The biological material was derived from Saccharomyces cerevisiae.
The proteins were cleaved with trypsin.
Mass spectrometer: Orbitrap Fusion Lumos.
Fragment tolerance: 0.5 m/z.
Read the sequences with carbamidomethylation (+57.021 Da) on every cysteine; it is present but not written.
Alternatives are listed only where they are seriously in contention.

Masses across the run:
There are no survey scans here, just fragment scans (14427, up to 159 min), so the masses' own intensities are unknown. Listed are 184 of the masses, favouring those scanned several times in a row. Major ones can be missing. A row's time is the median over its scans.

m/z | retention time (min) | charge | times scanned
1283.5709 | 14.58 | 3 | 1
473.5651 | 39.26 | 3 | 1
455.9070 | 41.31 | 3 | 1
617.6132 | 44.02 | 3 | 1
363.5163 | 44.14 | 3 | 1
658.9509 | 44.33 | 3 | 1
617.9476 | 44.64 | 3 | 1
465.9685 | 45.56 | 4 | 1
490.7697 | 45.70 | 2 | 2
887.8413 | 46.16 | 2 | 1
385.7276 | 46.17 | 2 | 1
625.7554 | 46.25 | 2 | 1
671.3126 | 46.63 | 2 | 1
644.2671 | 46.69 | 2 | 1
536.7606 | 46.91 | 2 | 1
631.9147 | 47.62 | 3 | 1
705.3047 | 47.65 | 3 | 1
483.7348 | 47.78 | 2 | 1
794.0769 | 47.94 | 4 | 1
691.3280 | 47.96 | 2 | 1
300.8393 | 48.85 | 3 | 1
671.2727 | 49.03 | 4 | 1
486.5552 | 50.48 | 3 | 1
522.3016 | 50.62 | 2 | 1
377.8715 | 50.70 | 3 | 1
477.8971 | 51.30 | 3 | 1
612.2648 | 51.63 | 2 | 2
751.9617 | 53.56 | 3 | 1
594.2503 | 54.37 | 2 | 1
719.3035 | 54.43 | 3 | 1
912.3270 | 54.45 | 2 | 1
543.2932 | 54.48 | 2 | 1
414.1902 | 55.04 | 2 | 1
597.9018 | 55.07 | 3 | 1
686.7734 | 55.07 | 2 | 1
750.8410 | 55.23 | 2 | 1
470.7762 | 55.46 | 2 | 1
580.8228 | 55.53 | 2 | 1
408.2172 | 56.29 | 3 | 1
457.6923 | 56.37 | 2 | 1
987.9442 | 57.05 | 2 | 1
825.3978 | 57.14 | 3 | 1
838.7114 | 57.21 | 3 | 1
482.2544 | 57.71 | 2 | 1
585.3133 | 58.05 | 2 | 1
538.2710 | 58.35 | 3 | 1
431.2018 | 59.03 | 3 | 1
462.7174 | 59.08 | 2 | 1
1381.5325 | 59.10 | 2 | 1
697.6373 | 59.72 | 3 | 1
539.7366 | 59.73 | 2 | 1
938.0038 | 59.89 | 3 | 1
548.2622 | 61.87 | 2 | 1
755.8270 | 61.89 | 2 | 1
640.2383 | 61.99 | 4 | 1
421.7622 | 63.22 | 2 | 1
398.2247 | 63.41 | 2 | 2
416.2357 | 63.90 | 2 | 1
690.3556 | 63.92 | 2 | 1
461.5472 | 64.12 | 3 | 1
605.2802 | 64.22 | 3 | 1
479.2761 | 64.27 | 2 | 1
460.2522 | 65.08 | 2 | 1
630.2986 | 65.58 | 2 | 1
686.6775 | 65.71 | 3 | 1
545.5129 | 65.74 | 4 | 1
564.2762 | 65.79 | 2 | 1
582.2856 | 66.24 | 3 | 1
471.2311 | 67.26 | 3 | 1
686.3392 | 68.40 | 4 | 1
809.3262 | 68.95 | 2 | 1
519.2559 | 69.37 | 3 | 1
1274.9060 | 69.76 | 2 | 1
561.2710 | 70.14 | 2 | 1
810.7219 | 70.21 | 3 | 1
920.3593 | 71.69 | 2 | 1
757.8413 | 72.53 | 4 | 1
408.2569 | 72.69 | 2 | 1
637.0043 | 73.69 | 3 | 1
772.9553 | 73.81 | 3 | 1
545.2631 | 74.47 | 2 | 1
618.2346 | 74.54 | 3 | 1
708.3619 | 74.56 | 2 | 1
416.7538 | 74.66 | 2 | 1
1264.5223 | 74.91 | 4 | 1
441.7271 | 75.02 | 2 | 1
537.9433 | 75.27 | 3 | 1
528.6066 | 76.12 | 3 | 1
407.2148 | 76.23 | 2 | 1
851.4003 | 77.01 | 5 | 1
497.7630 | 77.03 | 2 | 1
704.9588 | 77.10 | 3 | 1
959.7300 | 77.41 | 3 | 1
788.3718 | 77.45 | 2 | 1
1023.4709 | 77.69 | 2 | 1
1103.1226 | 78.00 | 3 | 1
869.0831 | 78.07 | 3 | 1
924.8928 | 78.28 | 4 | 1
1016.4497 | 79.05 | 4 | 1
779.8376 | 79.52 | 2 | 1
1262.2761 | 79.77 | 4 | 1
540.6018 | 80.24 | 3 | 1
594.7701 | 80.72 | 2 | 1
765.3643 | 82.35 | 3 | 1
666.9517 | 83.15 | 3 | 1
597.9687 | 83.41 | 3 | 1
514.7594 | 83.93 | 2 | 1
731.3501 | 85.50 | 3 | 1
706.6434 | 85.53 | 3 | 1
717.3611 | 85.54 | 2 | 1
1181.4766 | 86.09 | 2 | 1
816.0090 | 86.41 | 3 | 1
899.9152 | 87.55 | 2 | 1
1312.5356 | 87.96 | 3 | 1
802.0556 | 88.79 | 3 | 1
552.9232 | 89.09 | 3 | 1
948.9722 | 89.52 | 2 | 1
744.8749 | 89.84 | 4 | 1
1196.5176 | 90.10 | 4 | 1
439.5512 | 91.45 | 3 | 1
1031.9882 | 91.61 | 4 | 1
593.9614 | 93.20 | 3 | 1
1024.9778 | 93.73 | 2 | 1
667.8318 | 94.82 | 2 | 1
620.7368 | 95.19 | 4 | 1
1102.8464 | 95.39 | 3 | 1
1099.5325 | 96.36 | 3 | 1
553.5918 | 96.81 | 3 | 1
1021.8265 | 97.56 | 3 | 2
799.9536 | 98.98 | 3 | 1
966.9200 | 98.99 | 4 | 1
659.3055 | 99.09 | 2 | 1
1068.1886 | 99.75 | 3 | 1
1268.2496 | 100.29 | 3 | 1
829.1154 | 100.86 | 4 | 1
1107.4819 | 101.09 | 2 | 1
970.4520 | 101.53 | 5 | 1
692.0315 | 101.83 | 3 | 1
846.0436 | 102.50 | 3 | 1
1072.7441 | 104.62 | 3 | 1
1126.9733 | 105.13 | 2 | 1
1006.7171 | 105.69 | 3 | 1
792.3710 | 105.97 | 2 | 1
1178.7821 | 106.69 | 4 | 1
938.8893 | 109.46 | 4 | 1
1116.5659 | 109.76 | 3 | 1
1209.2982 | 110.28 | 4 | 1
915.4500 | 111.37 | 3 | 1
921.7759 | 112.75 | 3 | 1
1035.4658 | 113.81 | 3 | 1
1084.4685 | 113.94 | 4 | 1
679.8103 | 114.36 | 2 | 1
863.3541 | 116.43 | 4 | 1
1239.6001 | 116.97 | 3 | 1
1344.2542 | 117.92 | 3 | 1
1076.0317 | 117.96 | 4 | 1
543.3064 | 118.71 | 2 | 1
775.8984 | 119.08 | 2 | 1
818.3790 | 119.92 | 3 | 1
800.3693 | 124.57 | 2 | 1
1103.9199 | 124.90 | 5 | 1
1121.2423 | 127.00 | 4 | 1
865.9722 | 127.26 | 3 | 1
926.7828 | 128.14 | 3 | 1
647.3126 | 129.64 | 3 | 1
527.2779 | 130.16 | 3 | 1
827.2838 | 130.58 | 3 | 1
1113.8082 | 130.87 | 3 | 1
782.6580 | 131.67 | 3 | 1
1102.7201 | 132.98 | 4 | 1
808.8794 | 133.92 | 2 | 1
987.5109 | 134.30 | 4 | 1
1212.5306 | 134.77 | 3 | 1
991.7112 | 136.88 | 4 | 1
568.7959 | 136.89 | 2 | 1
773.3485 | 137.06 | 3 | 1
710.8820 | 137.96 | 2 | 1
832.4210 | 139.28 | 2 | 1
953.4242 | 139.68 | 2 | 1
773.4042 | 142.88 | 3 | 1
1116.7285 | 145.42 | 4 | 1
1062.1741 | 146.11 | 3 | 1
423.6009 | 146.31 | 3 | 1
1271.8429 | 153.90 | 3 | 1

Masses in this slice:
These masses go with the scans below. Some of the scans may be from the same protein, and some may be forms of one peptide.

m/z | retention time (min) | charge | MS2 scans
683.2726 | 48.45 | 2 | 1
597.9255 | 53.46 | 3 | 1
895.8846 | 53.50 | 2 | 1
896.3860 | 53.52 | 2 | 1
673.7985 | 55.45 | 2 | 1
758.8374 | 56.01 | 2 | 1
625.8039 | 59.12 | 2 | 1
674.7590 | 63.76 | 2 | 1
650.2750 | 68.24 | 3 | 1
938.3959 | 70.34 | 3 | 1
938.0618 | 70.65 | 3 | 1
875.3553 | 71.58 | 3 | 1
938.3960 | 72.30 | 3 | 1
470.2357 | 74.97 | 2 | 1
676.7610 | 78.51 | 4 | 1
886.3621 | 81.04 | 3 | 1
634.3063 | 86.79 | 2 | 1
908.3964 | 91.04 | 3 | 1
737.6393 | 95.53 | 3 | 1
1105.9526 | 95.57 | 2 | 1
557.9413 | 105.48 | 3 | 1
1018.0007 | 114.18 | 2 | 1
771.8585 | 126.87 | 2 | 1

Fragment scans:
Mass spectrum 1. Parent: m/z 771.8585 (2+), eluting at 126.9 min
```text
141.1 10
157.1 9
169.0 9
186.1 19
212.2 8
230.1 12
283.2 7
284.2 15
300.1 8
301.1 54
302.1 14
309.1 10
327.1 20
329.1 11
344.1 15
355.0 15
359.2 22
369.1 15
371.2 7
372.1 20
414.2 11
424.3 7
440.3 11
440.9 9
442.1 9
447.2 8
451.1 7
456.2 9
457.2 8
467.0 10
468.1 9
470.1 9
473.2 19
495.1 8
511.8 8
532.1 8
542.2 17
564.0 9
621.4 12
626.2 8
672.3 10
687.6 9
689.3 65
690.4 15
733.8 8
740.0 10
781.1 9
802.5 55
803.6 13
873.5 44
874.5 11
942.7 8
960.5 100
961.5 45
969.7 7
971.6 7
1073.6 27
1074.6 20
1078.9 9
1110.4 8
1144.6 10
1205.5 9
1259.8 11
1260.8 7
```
Fragment ions: y3+ +PSR 359.2; y4+ +N 473.2; y8+ 971.6; b2+ +AN 186.1; b3+ +D 301.1; b4+ +A 372.1; y1-H2O+ 157.1; y4-NH3+ 456.2; y5-H3PO4+ 542.2; y6-H3PO4+ 689.3; y7-H3PO4+ 802.5; y8-H3PO4+ 873.5; y9-H3PO4+ 960.5; y10-H3PO4+ 1073.6; y11-H3PO4+ 1144.6; y12-H3PO4+ 1259.8; y13-H3PO4++ 687.6; b2-NH3+ 169.0; b3-H2O+ 283.2; b3-NH3+ 284.2; b4-NH3+ 355.0; b7-NH3+ 626.2; a4+ 344.1; y6-H3PO4+ isotope 690.4; y7-H3PO4+ isotope 803.6; y8-H3PO4+ isotope 874.5; y9-H3PO4+ isotope 961.5; y10-H3PO4+ isotope 1074.6; y12-H3PO4+ isotope 1260.8
ID: ANDALSAIFS(+79.97)NPSR
Probability: 0.99
Other contenders: n/a
Source protein: Allantoin permease (DAL4, Q04895)

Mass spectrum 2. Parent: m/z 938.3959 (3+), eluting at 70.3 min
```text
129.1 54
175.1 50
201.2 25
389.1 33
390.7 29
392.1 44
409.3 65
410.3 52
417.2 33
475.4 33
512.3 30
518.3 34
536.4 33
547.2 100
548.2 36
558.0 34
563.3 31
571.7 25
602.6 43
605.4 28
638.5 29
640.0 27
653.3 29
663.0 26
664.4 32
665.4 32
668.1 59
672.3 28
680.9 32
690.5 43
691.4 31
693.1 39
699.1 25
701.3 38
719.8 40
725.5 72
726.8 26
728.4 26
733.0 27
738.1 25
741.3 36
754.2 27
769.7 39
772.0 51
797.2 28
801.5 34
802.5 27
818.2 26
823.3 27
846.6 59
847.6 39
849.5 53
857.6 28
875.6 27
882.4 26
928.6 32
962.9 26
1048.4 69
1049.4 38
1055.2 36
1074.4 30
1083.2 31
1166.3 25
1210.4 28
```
Fragment ions: y1+ +R 175.1; y3+ +PH 409.3; y15++ 769.7; b4+ 547.2; b11++ 638.5; y5-H3PO4+ 563.3; y9-H3PO4+ 849.5; y13-H3PO4++ 605.4; y14-H3PO4++ 663.0; a1+ 129.1; y10+ or b9+ 1048.4; b4+ isotope 548.2
ID: RFQDPSDSDLNDDGDSTGTGAAT(+79.97)PHR selected as M+1
Probability: 0.75
Other contenders: RFQDPSDSDLNDDGDS(+79.97)TGTGAATPHR selected as M+1 (0.10); another sequence or form (0.15)
Positional isomers that this scan does not fully resolve.
Source protein: Inactive deaminase YJL070C (YJL070C, P40361)

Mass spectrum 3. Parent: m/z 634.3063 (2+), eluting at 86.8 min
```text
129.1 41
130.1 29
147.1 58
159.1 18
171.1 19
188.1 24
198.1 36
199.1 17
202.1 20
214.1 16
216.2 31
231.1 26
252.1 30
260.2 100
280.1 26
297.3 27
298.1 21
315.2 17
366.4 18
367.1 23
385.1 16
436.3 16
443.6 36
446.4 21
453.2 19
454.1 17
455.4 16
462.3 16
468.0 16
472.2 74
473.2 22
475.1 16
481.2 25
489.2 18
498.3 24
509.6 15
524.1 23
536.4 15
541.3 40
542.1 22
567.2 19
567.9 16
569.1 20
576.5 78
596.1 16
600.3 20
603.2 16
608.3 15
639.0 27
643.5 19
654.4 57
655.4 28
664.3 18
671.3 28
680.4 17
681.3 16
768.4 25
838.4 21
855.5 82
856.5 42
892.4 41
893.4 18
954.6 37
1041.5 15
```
Fragment ions: y1+ +K 147.1; y2+ +L 260.2; y4+ +PD 472.2; b2+ +QS 216.2; b3+ +V 315.2; y1-H2O+ 129.1; y5-H3PO4+ 541.3; y6-H3PO4+ 654.4; y7-H3PO4+ 768.4; y8-H3PO4+ 855.5; y9-H3PO4+ 954.6; y10-H3PO4+ 1041.5; b2-H2O+ 198.1; b4-NH3+ 385.1; b5-H2O+ 498.3; a2+ 188.1; y4+ isotope 473.2; y6-H3PO4+ isotope 655.4; y8-H3PO4+ isotope 856.5
ID: QSVSNLS(+79.97)PDLK
Probability: 0.99
Other contenders: n/a
Source protein: Kinetochore-associated protein DSN1 (DSN1, P40568)

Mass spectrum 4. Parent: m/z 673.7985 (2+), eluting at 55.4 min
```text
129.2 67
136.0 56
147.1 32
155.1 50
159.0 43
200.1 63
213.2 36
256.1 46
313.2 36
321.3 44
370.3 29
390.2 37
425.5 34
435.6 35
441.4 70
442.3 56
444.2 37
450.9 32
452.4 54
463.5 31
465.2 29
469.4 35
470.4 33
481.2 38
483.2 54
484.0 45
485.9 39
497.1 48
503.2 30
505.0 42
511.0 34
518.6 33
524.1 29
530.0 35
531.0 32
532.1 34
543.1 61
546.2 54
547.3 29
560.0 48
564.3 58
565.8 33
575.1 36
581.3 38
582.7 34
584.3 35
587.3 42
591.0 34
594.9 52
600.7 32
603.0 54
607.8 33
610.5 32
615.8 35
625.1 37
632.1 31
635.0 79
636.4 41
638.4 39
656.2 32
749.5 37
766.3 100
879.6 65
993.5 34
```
Fragment ions: y1+ +K 147.1; y3+ +SR 390.2; y5+ +SS 564.3; y7+ +MA 766.3; y8+ +L 879.6; y9+ +N 993.5; b5+ 581.3; b3-H3PO4+ 256.1; b4-H3PO4+ 370.3; b5-H3PO4+ 483.2; prec-H3PO4++ 625.1
ID: S(+79.97)ADNLMASSSRK
Probability: 0.99
Other contenders: n/a
Source protein: Regulator of the glycerol channel 1 (RGC1, Q06108)

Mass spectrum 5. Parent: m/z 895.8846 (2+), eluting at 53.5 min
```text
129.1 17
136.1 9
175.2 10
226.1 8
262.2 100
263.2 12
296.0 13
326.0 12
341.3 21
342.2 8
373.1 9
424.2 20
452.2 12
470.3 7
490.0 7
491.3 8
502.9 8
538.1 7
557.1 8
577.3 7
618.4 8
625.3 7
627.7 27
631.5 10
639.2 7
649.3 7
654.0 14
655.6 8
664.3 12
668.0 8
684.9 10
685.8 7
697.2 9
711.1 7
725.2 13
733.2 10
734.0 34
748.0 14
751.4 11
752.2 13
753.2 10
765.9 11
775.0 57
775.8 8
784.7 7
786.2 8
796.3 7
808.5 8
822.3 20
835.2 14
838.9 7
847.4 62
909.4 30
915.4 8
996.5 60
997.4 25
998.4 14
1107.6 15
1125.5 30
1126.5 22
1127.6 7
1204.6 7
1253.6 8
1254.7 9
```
Fragment ions: y1+ +R 175.2; y2+ +S 262.2; y5+ +SLD 577.3; y6+ +S 664.3; y7+ +S 751.4; y8+ +A 822.3; y9+ +S 909.4; y10+ +S 996.5; y11+ +E 1125.5; y12+ +K 1253.6; y12++ 627.7; y13++ +D 684.9; b3+ +SGT(+79.97) 326.0; b5+ +PD 538.1; y11-H2O+ 1107.6; y12-H2O++ 618.4; y15-H3PO4++ 775.0; b6-NH3+ 649.3; b7-H3PO4+ 697.2; y10+ isotope 997.4; y11+ isotope 1126.5
ID: SGT(+79.97)PDKESSASSSLDSR
Probability: 0.75
Other contenders: S(+79.97)GTPDKESSASSSLDSR (0.20)
Positional isomers that this scan does not fully resolve.
Source protein: Probable 26S proteasome subunit YTA6 (YTA6, P40328)

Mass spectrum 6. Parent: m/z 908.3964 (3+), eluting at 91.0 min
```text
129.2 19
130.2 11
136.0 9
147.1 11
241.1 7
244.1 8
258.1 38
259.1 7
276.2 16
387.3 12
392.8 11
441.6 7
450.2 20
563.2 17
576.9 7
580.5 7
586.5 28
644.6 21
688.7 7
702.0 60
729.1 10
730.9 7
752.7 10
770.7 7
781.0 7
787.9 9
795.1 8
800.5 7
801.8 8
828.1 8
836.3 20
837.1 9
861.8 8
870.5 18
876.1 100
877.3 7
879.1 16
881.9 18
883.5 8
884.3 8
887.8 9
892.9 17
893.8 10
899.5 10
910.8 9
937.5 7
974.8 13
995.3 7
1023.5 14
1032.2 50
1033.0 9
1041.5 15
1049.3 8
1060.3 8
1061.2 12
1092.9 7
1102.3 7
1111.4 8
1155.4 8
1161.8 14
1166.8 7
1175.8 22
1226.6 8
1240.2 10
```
Fragment ions: y1+ +K 147.1; y2+ +E 276.2; y5+ +GTE 563.2; y21+++ 870.5; b2+ +NE 244.1; b6++ 392.8; b7+ +D 899.5; b7++ 450.2; b10++ +LCD 644.6; b11++ +D 702.0; b12++ +T 752.7; b13++ +V 801.8; y1-H2O+ 129.2; y2-H2O+ 258.1; y8-NH3+ 937.5; b8-NH3+ 995.3; b14-H3PO4++ 836.3; b15-H3PO4++ 892.9; b16-H3PO4++ 974.8; b17-H3PO4++ 1032.2; b18-H3PO4++ 1060.3; b19-H3PO4++ 1111.4; b21-H3PO4++ 1240.2; y9-H3PO4+ or b16++ 1023.5; b20-H3PO4++ or y19-NH3++ 1175.8; prec-H3PO4+++ 876.1; imm. Y 136.0
ID: NELRRDDLCDDTVS(+79.97)IYDGTEEK
Probability: 0.60
Other contenders: NELRRDDLCDDT(+79.97)VSIYDGTEEK (0.40)
Positional isomers that this scan does not fully resolve.
Source protein: Allantoin permease (DAL4, Q04895)

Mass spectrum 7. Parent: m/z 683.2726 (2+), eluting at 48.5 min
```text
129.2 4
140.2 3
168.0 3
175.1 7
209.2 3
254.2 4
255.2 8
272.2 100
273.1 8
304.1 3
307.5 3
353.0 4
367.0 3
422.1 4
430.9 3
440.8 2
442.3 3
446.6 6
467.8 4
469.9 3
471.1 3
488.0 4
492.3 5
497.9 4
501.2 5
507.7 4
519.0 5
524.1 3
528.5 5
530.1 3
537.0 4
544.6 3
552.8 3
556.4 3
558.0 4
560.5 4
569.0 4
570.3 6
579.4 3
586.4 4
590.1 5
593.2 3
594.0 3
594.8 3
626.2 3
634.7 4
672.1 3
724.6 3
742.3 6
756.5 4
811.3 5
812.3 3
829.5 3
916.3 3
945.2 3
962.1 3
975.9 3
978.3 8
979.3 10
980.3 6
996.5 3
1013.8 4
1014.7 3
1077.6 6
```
Fragment ions: y1+ +R 175.1; y2+ +P 272.2; y6+ 742.3; y7+ +S 829.5; b3+ +QGS(+79.97) 353.0; b9+ 979.3; y2-H2O+ 254.2; y7-H2O+ 811.3; b2-H2O+ 168.0; a4+ 422.1; b9+ isotope 980.3
ID: QGS(+79.97)PSSSMHDPR
Probability: 0.95
Other contenders: n/a
Source protein: SWR1-complex protein 3 (SWC3, P31376)

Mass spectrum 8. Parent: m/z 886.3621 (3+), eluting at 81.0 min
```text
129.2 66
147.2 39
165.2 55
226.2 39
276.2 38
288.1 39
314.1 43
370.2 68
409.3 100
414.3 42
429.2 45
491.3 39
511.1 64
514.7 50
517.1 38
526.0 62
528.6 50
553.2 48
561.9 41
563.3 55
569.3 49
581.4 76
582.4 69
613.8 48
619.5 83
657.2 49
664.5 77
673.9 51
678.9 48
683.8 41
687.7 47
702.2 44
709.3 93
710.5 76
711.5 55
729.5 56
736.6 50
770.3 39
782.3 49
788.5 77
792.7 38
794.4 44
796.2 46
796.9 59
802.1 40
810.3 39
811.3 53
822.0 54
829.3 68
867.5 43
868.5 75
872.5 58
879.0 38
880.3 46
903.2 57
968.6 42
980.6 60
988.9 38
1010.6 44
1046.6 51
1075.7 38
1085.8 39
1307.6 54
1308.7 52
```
Fragment ions: y3+ +PHR 409.3; y5+ +AT 581.4; y7+ +GA 709.3; y8+ +T 810.3; y9+ +G 867.5; y10+ +T 968.6; y15++ 729.5; b2+ +FQ 276.2; b6+ 770.3; prec-H2O+++ 880.3
ID: FQDPS(+79.97)DSDLNDDGDSTGTGAATPHR selected as M+1
Probability: 0.35
Other contenders: FQDPSDSDLNDDGDS(+79.97)TGTGAATPHR selected as M+1 (0.25); FQDPSDS(+79.97)DLNDDGDSTGTGAATPHR selected as M+1 (0.25); FQDPSDSDLNDDGDST(+79.97)GTGAATPHR selected as M+1 (0.05)
Positional isomers that this scan does not fully resolve.
Source protein: Inactive deaminase YJL070C (YJL070C, P40361)

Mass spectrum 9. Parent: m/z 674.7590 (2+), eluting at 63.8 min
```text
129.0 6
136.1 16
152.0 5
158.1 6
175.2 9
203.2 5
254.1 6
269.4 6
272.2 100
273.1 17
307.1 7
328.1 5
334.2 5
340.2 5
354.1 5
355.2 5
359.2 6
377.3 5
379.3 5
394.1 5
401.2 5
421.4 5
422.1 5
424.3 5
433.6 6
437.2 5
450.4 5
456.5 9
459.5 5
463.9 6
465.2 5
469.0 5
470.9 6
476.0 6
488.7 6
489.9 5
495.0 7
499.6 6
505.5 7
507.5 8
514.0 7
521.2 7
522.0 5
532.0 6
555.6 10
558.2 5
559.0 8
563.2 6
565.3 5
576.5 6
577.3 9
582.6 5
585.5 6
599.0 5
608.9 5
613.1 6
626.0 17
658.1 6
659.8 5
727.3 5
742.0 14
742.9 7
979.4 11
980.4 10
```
Fragment ions: y1+ +R 175.2; y2+ +P 272.2; y9++ 507.5; y1-NH3+ 158.1; b2-NH3+ 152.0; b8-H3PO4+ 727.3; b10-H3PO4+ 979.4; prec-H3PO4++ 626.0
ID: (-17.03)-QGS(+79.97)PSSSMHDPR
Probability: 0.70
Other contenders: (-17.03)-QGSPS(+79.97)SSMHDPR (0.20); (-17.03)-QGSPSS(+79.97)SMHDPR (0.10)
Positional isomers that this scan does not fully resolve.
Source protein: SWR1-complex protein 3 (SWC3, P31376)

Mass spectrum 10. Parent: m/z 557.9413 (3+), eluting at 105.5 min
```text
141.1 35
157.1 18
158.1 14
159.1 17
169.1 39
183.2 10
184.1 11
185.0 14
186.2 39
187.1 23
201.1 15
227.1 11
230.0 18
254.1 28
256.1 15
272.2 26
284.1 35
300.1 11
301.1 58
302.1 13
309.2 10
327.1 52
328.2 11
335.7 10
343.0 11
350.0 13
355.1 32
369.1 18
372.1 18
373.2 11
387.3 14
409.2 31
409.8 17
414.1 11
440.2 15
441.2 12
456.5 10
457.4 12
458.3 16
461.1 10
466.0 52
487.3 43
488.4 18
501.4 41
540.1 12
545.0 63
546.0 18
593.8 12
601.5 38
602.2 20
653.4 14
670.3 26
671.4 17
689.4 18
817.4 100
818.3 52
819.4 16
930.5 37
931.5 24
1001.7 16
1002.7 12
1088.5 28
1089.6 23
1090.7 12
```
Fragment ions: y4+ 487.3; y5+ +N 601.5; y7++ +FS(+79.97) 458.3; y10++ +SAI 593.8; b2+ +AN 186.2; b3+ +D 301.1; b4+ +A 372.1; y6-H3PO4+ 670.3; y8-H3PO4++ 466.0; y10-H3PO4+ 1088.5; y10-H3PO4++ 545.0; b2-NH3+ 169.1; b3-NH3+ 284.1; b4-NH3+ 355.1; y9-H3PO4++ or y14-H3PO4+++ 501.4; y4+ isotope 488.4; y10-H3PO4+ isotope 1089.6
ID: ANDALSAIFS(+79.97)NPSRK selected as M+1
Probability: 0.99
Other contenders: n/a
Source protein: Allantoin permease (DAL4, Q04895)

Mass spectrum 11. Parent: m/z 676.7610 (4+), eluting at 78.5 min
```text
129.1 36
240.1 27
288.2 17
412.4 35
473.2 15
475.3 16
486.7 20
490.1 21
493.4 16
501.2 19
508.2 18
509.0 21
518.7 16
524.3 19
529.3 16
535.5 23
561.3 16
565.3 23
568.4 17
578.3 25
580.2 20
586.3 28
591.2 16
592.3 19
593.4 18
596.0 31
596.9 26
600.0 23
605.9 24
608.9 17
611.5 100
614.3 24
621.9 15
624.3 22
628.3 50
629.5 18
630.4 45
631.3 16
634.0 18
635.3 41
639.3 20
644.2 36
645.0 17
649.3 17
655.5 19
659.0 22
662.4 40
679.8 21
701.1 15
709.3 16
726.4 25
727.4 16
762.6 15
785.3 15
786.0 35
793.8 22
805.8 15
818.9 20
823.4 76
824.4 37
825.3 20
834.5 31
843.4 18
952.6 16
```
Fragment ions: y2+ +LR 288.2; y4+ +VH 524.3; y5+ +D 639.3; y6+ +S 726.4; y7+ +P 823.4; y14++ 834.5; y6-NH3+ 709.3; b5-H3PO4+ 508.2; b12-H3PO4++ 679.8; b14-H3PO4++ 786.0; y7++ or b8-H3PO4++ 412.4; y7+ isotope 824.4
ID: DADS(+79.97)HSDNDHDS(+79.97)PDNVPSDVHLR
Probability: 0.50
Other contenders: DADSHS(+79.97)DNDHDS(+79.97)PDNVPSDVHLR (0.45)
Positional isomers that this scan does not fully resolve.
Source protein: PAB1-binding protein 2 (PBP2, P38151)

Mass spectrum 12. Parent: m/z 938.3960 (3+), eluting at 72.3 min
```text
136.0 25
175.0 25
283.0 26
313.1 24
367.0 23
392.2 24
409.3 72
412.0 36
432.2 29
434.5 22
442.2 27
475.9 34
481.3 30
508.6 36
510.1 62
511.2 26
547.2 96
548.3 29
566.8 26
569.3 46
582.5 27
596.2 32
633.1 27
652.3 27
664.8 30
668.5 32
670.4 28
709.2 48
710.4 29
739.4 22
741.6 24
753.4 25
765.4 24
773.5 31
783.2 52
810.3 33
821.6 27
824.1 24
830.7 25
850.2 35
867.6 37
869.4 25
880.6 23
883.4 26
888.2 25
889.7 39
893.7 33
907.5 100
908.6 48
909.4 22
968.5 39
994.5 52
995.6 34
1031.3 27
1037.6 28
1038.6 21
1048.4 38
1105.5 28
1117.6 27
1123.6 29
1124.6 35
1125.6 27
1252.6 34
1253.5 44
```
Fragment ions: y1+ +R 175.0; y3+ +PH 409.3; y4+ +T 510.1; y6+ +AA 652.3; y7+ +G 709.2; y8+ +T 810.3; y9+ +G 867.6; y9++ 434.5; y10+ +T 968.5; b3+ +RFQ 432.2; b4+ +D 547.2; b9+ 1048.4; b13++ 753.4; y3-NH3+ 392.2; y11-H3PO4+ 1037.6; y4+ isotope 511.2; b4+ isotope 548.3; y7+ isotope 710.4; y11-H3PO4+ isotope 1038.6
ID: RFQDPSDSDLNDDGDS(+79.97)TGTGAATPHR selected as M+1
Probability: 0.98
Other contenders: n/a
Source protein: Inactive deaminase YJL070C (YJL070C, P40361)

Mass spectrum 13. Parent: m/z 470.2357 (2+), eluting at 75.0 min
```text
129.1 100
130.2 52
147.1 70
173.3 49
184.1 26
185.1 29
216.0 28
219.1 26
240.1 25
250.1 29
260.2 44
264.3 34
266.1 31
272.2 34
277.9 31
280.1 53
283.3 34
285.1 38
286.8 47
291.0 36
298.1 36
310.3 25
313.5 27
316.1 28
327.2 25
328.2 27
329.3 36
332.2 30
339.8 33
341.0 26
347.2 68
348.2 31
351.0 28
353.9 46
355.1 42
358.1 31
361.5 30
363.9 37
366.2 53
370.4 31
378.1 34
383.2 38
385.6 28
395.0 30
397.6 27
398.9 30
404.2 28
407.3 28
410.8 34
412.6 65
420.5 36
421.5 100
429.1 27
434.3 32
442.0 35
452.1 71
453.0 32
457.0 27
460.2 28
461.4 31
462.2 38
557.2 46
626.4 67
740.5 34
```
Fragment ions: y1+ +K 147.1; y2+ +L 260.2; y3+ +S 347.2; y4+ +I 460.2; y5+ +P 557.2; b2+ +TN 216.0; y1-H2O+ 129.1; y6-H3PO4+ 626.4; b3-H3PO4+ 285.1; prec-H3PO4++ 421.5; prec-H2O++ 461.4
ID: TNS(+79.97)PISLK
Probability: 0.90
Other contenders: T(+79.97)NSPISLK (0.10)
Positional isomers that this scan does not fully resolve.
Source protein: Mitosis inhibitor protein kinase SWE1 (SWE1, P32944)

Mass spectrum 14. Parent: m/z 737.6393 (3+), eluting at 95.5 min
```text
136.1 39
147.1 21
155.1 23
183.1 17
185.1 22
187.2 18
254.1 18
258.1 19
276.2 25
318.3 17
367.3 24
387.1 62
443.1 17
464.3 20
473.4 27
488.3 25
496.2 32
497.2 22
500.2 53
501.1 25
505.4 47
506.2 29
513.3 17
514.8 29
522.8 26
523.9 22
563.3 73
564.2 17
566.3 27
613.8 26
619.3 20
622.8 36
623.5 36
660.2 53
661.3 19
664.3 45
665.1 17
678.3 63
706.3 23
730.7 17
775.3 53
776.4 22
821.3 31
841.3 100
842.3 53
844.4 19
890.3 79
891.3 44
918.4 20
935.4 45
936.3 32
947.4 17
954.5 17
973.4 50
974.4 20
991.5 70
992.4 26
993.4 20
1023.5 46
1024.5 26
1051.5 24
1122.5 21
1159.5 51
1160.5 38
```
Fragment ions: y1+ +K 147.1; y2+ +E 276.2; y4+ +TE 506.2; y5+ +G 563.3; y6+ +D 678.3; y7+ +Y 841.3; y8+ +I 954.5; b3+ +RDD 387.1; b4+ +L 500.2; b5+ +C 660.2; b6+ +D 775.3; b7+ +D 890.3; b8+ +T 991.5; b8++ 496.2; y2-H2O+ 258.1; y4-H2O+ 488.3; y10-H3PO4+ 1122.5; b2-H2O+ 254.1; b8-H2O+ 973.4; b10-H3PO4+ 1159.5; b14-H2O++ 844.4; imm. Y 136.1; y5+ isotope 564.2; y7+ isotope 842.3; b7+ isotope 891.3; b8-H2O+ isotope 974.4; b8+ isotope 992.4; b10-H3PO4+ isotope 1160.5
ID: RDDLCDDTVS(+79.97)IYDGTEEK
Probability: 0.99
Other contenders: n/a
Source protein: Allantoin permease (DAL4, Q04895)

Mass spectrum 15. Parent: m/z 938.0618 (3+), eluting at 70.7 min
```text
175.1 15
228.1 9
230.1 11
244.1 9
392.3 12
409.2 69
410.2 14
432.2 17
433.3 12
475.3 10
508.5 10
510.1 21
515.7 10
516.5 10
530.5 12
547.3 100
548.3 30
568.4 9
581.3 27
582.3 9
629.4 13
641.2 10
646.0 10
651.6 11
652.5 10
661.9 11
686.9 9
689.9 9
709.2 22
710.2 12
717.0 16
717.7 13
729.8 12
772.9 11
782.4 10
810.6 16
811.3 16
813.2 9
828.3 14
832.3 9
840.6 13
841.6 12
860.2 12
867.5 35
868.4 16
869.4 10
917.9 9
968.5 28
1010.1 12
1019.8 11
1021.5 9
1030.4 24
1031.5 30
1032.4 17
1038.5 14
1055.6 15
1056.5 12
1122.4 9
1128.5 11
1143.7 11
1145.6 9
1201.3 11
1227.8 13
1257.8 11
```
Fragment ions: y1+ +R 175.1; y3+ +PH 409.2; y4+ +T 510.1; y5+ +A 581.3; y7+ +GA 709.2; y9+ +GT 867.5; y10+ +T 968.5; y11+ +S 1055.6; y15++ 729.8; b3+ +RFQ 432.2; b4+ +D 547.3; b6+ +PS(+79.97) 811.3; b9+ +DSD 1128.5; y11-NH3+ 1038.5; b7-H3PO4+ 828.3; b9-H3PO4+ 1030.4; b9-H3PO4++ 515.7; b11-H3PO4++ 629.4; b12-H3PO4++ 686.9; b14-H3PO4++ 772.9; y3+ isotope 410.2; b4+ isotope 548.3; y5+ isotope 582.3; y7+ isotope 710.2; y9+ isotope 868.4; y11+ isotope 1056.5
ID: RFQDPS(+79.97)DSDLNDDGDSTGTGAATPHR
Probability: 0.85
Other contenders: RFQDPSDS(+79.97)DLNDDGDSTGTGAATPHR (0.15)
Positional isomers that this scan does not fully resolve.
Source protein: Inactive deaminase YJL070C (YJL070C, P40361)

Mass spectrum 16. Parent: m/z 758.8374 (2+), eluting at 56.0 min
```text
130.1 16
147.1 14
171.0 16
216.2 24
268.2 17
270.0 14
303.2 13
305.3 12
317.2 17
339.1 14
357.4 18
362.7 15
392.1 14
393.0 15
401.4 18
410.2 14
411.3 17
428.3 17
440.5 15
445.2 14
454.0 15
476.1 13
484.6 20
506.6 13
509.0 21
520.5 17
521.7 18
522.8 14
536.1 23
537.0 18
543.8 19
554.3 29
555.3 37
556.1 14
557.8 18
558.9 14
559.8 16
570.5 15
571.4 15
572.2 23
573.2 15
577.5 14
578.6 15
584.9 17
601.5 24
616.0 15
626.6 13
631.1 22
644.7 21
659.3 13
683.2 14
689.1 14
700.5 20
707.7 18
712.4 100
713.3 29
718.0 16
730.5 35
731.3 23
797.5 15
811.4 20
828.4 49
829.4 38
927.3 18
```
Fragment ions: y1+ +K 147.1; y8+ 828.4; y9+ +V 927.3; y1-NH3+ 130.1; y2-H3PO4+ 216.2; y3-H3PO4+ 303.2; y8-H3PO4+ 730.5; b6-H2O+ or y11++ 572.2
ID: EGSTNTVPATSASS(+79.97)K
Probability: 0.45
Other contenders: EGSTNTVPATS(+79.97)ASSK (0.25); EGSTNTVPATSAS(+79.97)SK (0.15); EGSTNTVPAT(+79.97)SASSK (0.10)
Positional isomers that this scan does not fully resolve.
Source protein: Regulator of the glycerol channel 1 (RGC1, Q06108)

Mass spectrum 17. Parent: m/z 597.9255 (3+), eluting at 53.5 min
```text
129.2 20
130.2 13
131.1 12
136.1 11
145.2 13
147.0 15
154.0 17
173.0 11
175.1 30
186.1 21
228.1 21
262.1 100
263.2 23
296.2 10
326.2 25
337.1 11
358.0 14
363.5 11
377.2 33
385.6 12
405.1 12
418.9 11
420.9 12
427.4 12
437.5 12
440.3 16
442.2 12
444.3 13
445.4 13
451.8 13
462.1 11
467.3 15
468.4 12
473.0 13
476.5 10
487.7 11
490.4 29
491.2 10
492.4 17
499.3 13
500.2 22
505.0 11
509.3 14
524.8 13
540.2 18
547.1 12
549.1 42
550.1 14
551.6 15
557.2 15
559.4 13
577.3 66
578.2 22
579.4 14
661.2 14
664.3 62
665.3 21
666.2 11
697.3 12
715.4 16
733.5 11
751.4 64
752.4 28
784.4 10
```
Fragment ions: y1+ +R 175.1; y2+ +S 262.1; y3+ +D 377.2; y4+ +L 490.4; y5+ +S 577.3; y6+ +S 664.3; y7+ +S 751.4; y14++ 733.5; b3-H3PO4+ 228.1; b7-H3PO4+ 697.3; b8-H3PO4+ 784.4; y4+ isotope 491.2; y5+ isotope 578.2; y6+ isotope 665.3; y7+ isotope 752.4
ID: SGT(+79.97)PDKESSASSSLDSR selected as M+1
Probability: 0.60
Other contenders: SGTPDKES(+79.97)SASSSLDSR selected as M+1 (0.15); SGTPDKESS(+79.97)ASSSLDSR selected as M+1 (0.15); S(+79.97)GTPDKESSASSSLDSR selected as M+1 (0.10)
Positional isomers that this scan does not fully resolve.
Source protein: Probable 26S proteasome subunit YTA6 (YTA6, P40328)

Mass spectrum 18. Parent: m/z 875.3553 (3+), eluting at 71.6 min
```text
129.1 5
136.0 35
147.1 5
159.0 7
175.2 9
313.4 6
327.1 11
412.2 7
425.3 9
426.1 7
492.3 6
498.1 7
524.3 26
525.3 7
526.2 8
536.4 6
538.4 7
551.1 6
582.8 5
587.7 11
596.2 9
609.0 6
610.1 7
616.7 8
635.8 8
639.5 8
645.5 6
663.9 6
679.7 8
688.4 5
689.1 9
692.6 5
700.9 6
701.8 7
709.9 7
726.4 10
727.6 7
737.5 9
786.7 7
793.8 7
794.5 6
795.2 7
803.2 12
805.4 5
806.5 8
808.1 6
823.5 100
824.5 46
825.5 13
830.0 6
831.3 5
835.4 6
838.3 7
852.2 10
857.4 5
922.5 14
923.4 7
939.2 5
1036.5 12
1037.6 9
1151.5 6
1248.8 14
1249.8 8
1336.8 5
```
Fragment ions: y1+ +R 175.2; y3+ +HL 425.3; y4+ +V 524.3; y5+ +D 639.5; y6+ +S 726.4; y7+ +P 823.5; y8+ +V 922.5; y9+ +N 1036.5; y10+ +D 1151.5; y11+ +P 1248.8; y14++ +HDS 794.5; b5+ 526.2; b10++ 587.7; b11++ +D 645.5; b12++ +S 689.1; b13++ +P 737.5; y7-H2O+ 805.4; y7-NH3+ 806.5; b9-H3PO4+ 939.2; b11-H3PO4++ 596.2; b13-H3PO4++ 688.4; b15-H3PO4++ 803.2; a2+ 159.0; y4+ isotope 525.3; y7+ isotope 824.5; y8+ isotope 923.4; y9+ isotope 1037.6; y11+ isotope 1249.8
ID: DADSHS(+79.97)DNDHDSPDNVPSDVHLR
Probability: 0.85
Other contenders: DADS(+79.97)HSDNDHDSPDNVPSDVHLR (0.15)
Positional isomers that this scan does not fully resolve.
Source protein: PAB1-binding protein 2 (PBP2, P38151)

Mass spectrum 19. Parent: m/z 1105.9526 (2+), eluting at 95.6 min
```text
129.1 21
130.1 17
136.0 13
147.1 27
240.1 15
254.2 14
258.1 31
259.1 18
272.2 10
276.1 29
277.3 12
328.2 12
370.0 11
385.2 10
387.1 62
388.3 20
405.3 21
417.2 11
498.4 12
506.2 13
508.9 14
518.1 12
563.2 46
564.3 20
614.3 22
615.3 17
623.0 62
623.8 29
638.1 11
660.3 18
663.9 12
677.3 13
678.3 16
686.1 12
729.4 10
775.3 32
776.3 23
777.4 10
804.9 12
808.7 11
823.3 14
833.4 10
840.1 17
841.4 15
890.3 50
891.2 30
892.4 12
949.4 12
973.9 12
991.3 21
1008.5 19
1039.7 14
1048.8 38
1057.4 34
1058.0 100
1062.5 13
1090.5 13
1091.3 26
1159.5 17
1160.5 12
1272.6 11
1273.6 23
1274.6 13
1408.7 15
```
The same neutral mass as scan 14, at another charge and at about the same time. Shared peaks include that scan's b7+, b8+, y1+, y2+, y4+, y5+, y6+ and y7+.
Fragment ions: y1+ +K 147.1; y2+ +E 276.1; y3+ +E 405.3; y4+ +T 506.2; y5+ +G 563.2; y6+ +D 678.3; y7+ +Y 841.4; b2+ +RD 272.2; b3+ +D 387.1; b5+ +LC 660.3; b6+ +D 775.3; b7+ +D 890.3; b8+ +T 991.3; b9+ +V 1090.5; y2-H2O+ 258.1; y7-H2O+ 823.3; b2-H2O+ 254.2; b10-H3PO4+ 1159.5; b11-H3PO4+ 1272.6; a1+ or y1-H2O+ 129.1; prec-H3PO4++ 1057.4; imm. Y 136.0; b3+ isotope 388.3; y5+ isotope 564.3; b7+ isotope 891.2; b10-H3PO4+ isotope 1160.5
ID: RDDLCDDTVS(+79.97)IYDGTEEK
Probability: 0.98
Other contenders: n/a
Source protein: Allantoin permease (DAL4, Q04895)

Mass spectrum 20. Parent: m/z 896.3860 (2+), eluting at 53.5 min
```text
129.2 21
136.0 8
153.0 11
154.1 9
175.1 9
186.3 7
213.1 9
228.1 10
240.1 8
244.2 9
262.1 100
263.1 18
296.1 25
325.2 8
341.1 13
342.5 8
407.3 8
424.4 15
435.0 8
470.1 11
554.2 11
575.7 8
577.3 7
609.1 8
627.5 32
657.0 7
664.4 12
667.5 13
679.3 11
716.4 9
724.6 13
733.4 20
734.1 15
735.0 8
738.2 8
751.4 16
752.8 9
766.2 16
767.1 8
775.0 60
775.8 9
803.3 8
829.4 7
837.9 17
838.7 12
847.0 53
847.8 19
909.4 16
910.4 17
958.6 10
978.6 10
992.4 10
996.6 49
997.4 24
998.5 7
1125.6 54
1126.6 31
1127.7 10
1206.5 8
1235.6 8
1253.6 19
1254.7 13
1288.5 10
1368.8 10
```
Fragment ions: y1+ +R 175.1; y2+ +S 262.1; y5+ +SLD 577.3; y6+ +S 664.4; y7+ +S 751.4; y9+ +SA 909.4; y10+ +S 996.6; y11+ +E 1125.6; y12+ +K 1253.6; y12++ 627.5; y2-H2O+ 244.2; y12-H2O+ 1235.6; y15-H3PO4++ 775.0; b3-H3PO4+ 228.1; b4-H3PO4+ 325.2; b15-H3PO4++ 716.4; y7-H2O+ or y14++ 733.4; prec-H3PO4++ 847.0; y10+ isotope 997.4; y11+ isotope 1126.6; y12+ isotope 1254.7
ID: SGT(+79.97)PDKESSASSSLDSR selected as M+1
Probability: 0.90
Other contenders: S(+79.97)GTPDKESSASSSLDSR selected as M+1 (0.10)
Positional isomers that this scan does not fully resolve.
Source protein: Probable 26S proteasome subunit YTA6 (YTA6, P40328)

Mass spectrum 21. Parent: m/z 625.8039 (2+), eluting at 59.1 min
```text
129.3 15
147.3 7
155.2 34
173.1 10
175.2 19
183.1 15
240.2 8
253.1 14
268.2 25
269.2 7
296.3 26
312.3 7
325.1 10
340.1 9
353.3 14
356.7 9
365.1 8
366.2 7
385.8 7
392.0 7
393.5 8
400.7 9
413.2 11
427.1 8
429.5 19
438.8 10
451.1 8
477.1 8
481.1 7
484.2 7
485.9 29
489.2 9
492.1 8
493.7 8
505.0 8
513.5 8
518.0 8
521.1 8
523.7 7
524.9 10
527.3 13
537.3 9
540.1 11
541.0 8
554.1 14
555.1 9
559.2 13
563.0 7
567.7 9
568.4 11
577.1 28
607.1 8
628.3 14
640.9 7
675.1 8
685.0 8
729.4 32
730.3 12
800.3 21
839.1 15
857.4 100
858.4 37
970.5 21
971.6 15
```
Fragment ions: y1+ +R 175.2; y2+ +H 312.3; y3+ +T 413.2; y5+ +SQ 628.3; y6+ +T 729.4; y7+ +A 800.3; y7++ 400.7; y8+ +G 857.4; y9+ +I 970.5; y9++ 485.9; b2-H3PO4+ 183.1; b3-H3PO4+ 296.3; b4-H3PO4+ 353.3; a2+ 253.1; y6+ isotope 730.3; y8+ isotope 858.4; y9+ isotope 971.6
ID: S(+79.97)IIGATSQTHR
Probability: 0.99
Other contenders: n/a
Source protein: Mitosis inhibitor protein kinase SWE1 (SWE1, P32944)

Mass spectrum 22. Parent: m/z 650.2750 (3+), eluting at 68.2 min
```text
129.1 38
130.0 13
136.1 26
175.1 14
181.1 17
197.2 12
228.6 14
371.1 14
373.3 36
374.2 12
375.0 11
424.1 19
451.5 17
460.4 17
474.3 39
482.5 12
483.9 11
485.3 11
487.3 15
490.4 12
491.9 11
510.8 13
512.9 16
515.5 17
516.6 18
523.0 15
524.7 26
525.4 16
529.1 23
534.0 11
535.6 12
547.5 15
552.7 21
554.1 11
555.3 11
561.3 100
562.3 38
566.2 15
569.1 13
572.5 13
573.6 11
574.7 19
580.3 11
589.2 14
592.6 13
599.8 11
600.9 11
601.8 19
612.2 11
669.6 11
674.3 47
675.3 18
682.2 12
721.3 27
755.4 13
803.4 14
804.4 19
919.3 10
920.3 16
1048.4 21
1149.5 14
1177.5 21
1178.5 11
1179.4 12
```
Fragment ions: y1+ +R 175.1; y3+ +PT 373.3; y4+ +T 474.3; y5+ +S 561.3; y6+ +I 674.3; y7+ +E 803.4; b6+ 721.3; b7-H3PO4+ 804.4; b8-H3PO4+ 919.3; b8-H3PO4++ 460.4; b9-H3PO4+ 1048.4; b9-H3PO4++ or y9++ 524.7; b5-NH3+ or b10-H3PO4++ 589.2; imm. Y 136.1; y3+ isotope 374.2; y5+ isotope 562.3; y6+ isotope 675.3
ID: GRYDNDT(+79.97)DEEISTPTR
Probability: 0.99
Other contenders: n/a
Source protein: Mitosis inhibitor protein kinase SWE1 (SWE1, P32944)

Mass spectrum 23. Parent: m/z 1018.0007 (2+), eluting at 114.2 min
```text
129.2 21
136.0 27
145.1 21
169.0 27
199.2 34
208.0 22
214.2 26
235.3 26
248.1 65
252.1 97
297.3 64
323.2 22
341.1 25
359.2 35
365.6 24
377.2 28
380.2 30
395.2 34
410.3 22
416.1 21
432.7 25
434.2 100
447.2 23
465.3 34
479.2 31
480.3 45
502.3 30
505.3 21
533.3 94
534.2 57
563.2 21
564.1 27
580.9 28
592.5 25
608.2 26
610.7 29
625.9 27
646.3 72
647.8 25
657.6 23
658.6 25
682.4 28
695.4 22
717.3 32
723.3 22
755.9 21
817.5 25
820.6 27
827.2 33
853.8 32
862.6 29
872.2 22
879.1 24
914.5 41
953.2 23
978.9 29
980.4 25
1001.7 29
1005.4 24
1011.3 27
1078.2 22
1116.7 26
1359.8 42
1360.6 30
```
Fragment ions: y2+ +TK 248.1; y3+ +E 377.2; y4+ +G 434.2; y5+ +V 533.3; y6+ +I 646.3; y7+ +A 717.3; y10+ +GNL 1001.7; y13+ +DEN 1359.8; b2+ +VN 214.2; b3+ +T(+79.97) 395.2; b5+ +PA 563.2; y1-H2O+ 129.2; y17-H3PO4++ 862.6; b3-H3PO4+ 297.3; b5-H3PO4+ 465.3; y13+ isotope 1360.6
ID: VNT(+79.97)PAIDENGNLAIVGETK
Probability: 0.99
Other contenders: n/a
Source protein: Regulator of the glycerol channel 1 (RGC1, Q06108)

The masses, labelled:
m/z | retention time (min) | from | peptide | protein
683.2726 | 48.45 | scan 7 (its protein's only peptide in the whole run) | QGS(+79.97)PSSSMHDPR | SWC3 (rests on one peptide)
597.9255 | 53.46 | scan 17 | SGT(+79.97)PDKESSASSSLDSR selected as M+1 (site uncertain) | YTA6
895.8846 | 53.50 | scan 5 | SGT(+79.97)PDKESSASSSLDSR (site uncertain) | YTA6
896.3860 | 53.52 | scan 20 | SGT(+79.97)PDKESSASSSLDSR selected as M+1 (site uncertain) | YTA6
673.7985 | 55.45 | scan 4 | S(+79.97)ADNLMASSSRK | RGC1
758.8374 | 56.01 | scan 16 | EGSTNTVPATSASS(+79.97)K (site uncertain) | RGC1
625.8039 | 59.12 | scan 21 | S(+79.97)IIGATSQTHR | SWE1
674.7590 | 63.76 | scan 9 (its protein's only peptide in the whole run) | (-17.03)-QGS(+79.97)PSSSMHDPR (site uncertain) | SWC3 (rests on one peptide)
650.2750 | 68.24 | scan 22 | GRYDNDT(+79.97)DEEISTPTR | SWE1
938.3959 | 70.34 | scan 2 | RFQDPSDSDLNDDGDSTGTGAAT(+79.97)PHR selected as M+1 (site uncertain) | YJL070C
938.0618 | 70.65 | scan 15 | RFQDPS(+79.97)DSDLNDDGDSTGTGAATPHR (site uncertain) | YJL070C
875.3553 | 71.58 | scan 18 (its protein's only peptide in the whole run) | DADSHS(+79.97)DNDHDSPDNVPSDVHLR (site uncertain) | PBP2 (rests on one peptide)
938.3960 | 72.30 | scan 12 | RFQDPSDSDLNDDGDS(+79.97)TGTGAATPHR selected as M+1 | YJL070C
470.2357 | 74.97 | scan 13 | TNS(+79.97)PISLK (site uncertain) | SWE1
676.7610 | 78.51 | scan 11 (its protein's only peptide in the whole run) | DADS(+79.97)HSDNDHDS(+79.97)PDNVPSDVHLR (site uncertain) | PBP2 (rests on one peptide)
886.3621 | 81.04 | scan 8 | FQDPS(+79.97)DSDLNDDGDSTGTGAATPHR selected as M+1 (site uncertain) | YJL070C
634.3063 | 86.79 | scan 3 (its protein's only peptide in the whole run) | QSVSNLS(+79.97)PDLK | DSN1 (rests on one peptide)
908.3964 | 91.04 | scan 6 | NELRRDDLCDDTVS(+79.97)IYDGTEEK (site uncertain) | DAL4
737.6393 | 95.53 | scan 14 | RDDLCDDTVS(+79.97)IYDGTEEK | DAL4
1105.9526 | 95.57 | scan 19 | RDDLCDDTVS(+79.97)IYDGTEEK | DAL4
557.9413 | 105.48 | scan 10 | ANDALSAIFS(+79.97)NPSRK selected as M+1 | DAL4
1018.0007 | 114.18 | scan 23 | VNT(+79.97)PAIDENGNLAIVGETK | RGC1
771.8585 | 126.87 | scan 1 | ANDALSAIFS(+79.97)NPSR | DAL4

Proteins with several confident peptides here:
- Scans 1, 6, 10, 14 and 19: 4 peptides of Allantoin permease (DAL4, Q04895). These scans cover residues 2-16 and 611-632 of its 635 residues.
- Scans 2, 8, 12 and 15: 2 peptides of Inactive deaminase YJL070C (YJL070C, P40361). These scans cover residues 173-198 of its 888 residues.
- Scans 4, 16 and 23: 3 peptides of Regulator of the glycerol channel 1 (RGC1, Q06108). These scans cover residues 815-833, 866-877 and 1069-1083 of its 1083 residues.
- Scans 13, 21 and 22: 3 peptides of Mitosis inhibitor protein kinase SWE1 (SWE1, P32944). These scans cover residues 131-138, 361-376 and 379-389 of its 819 residues.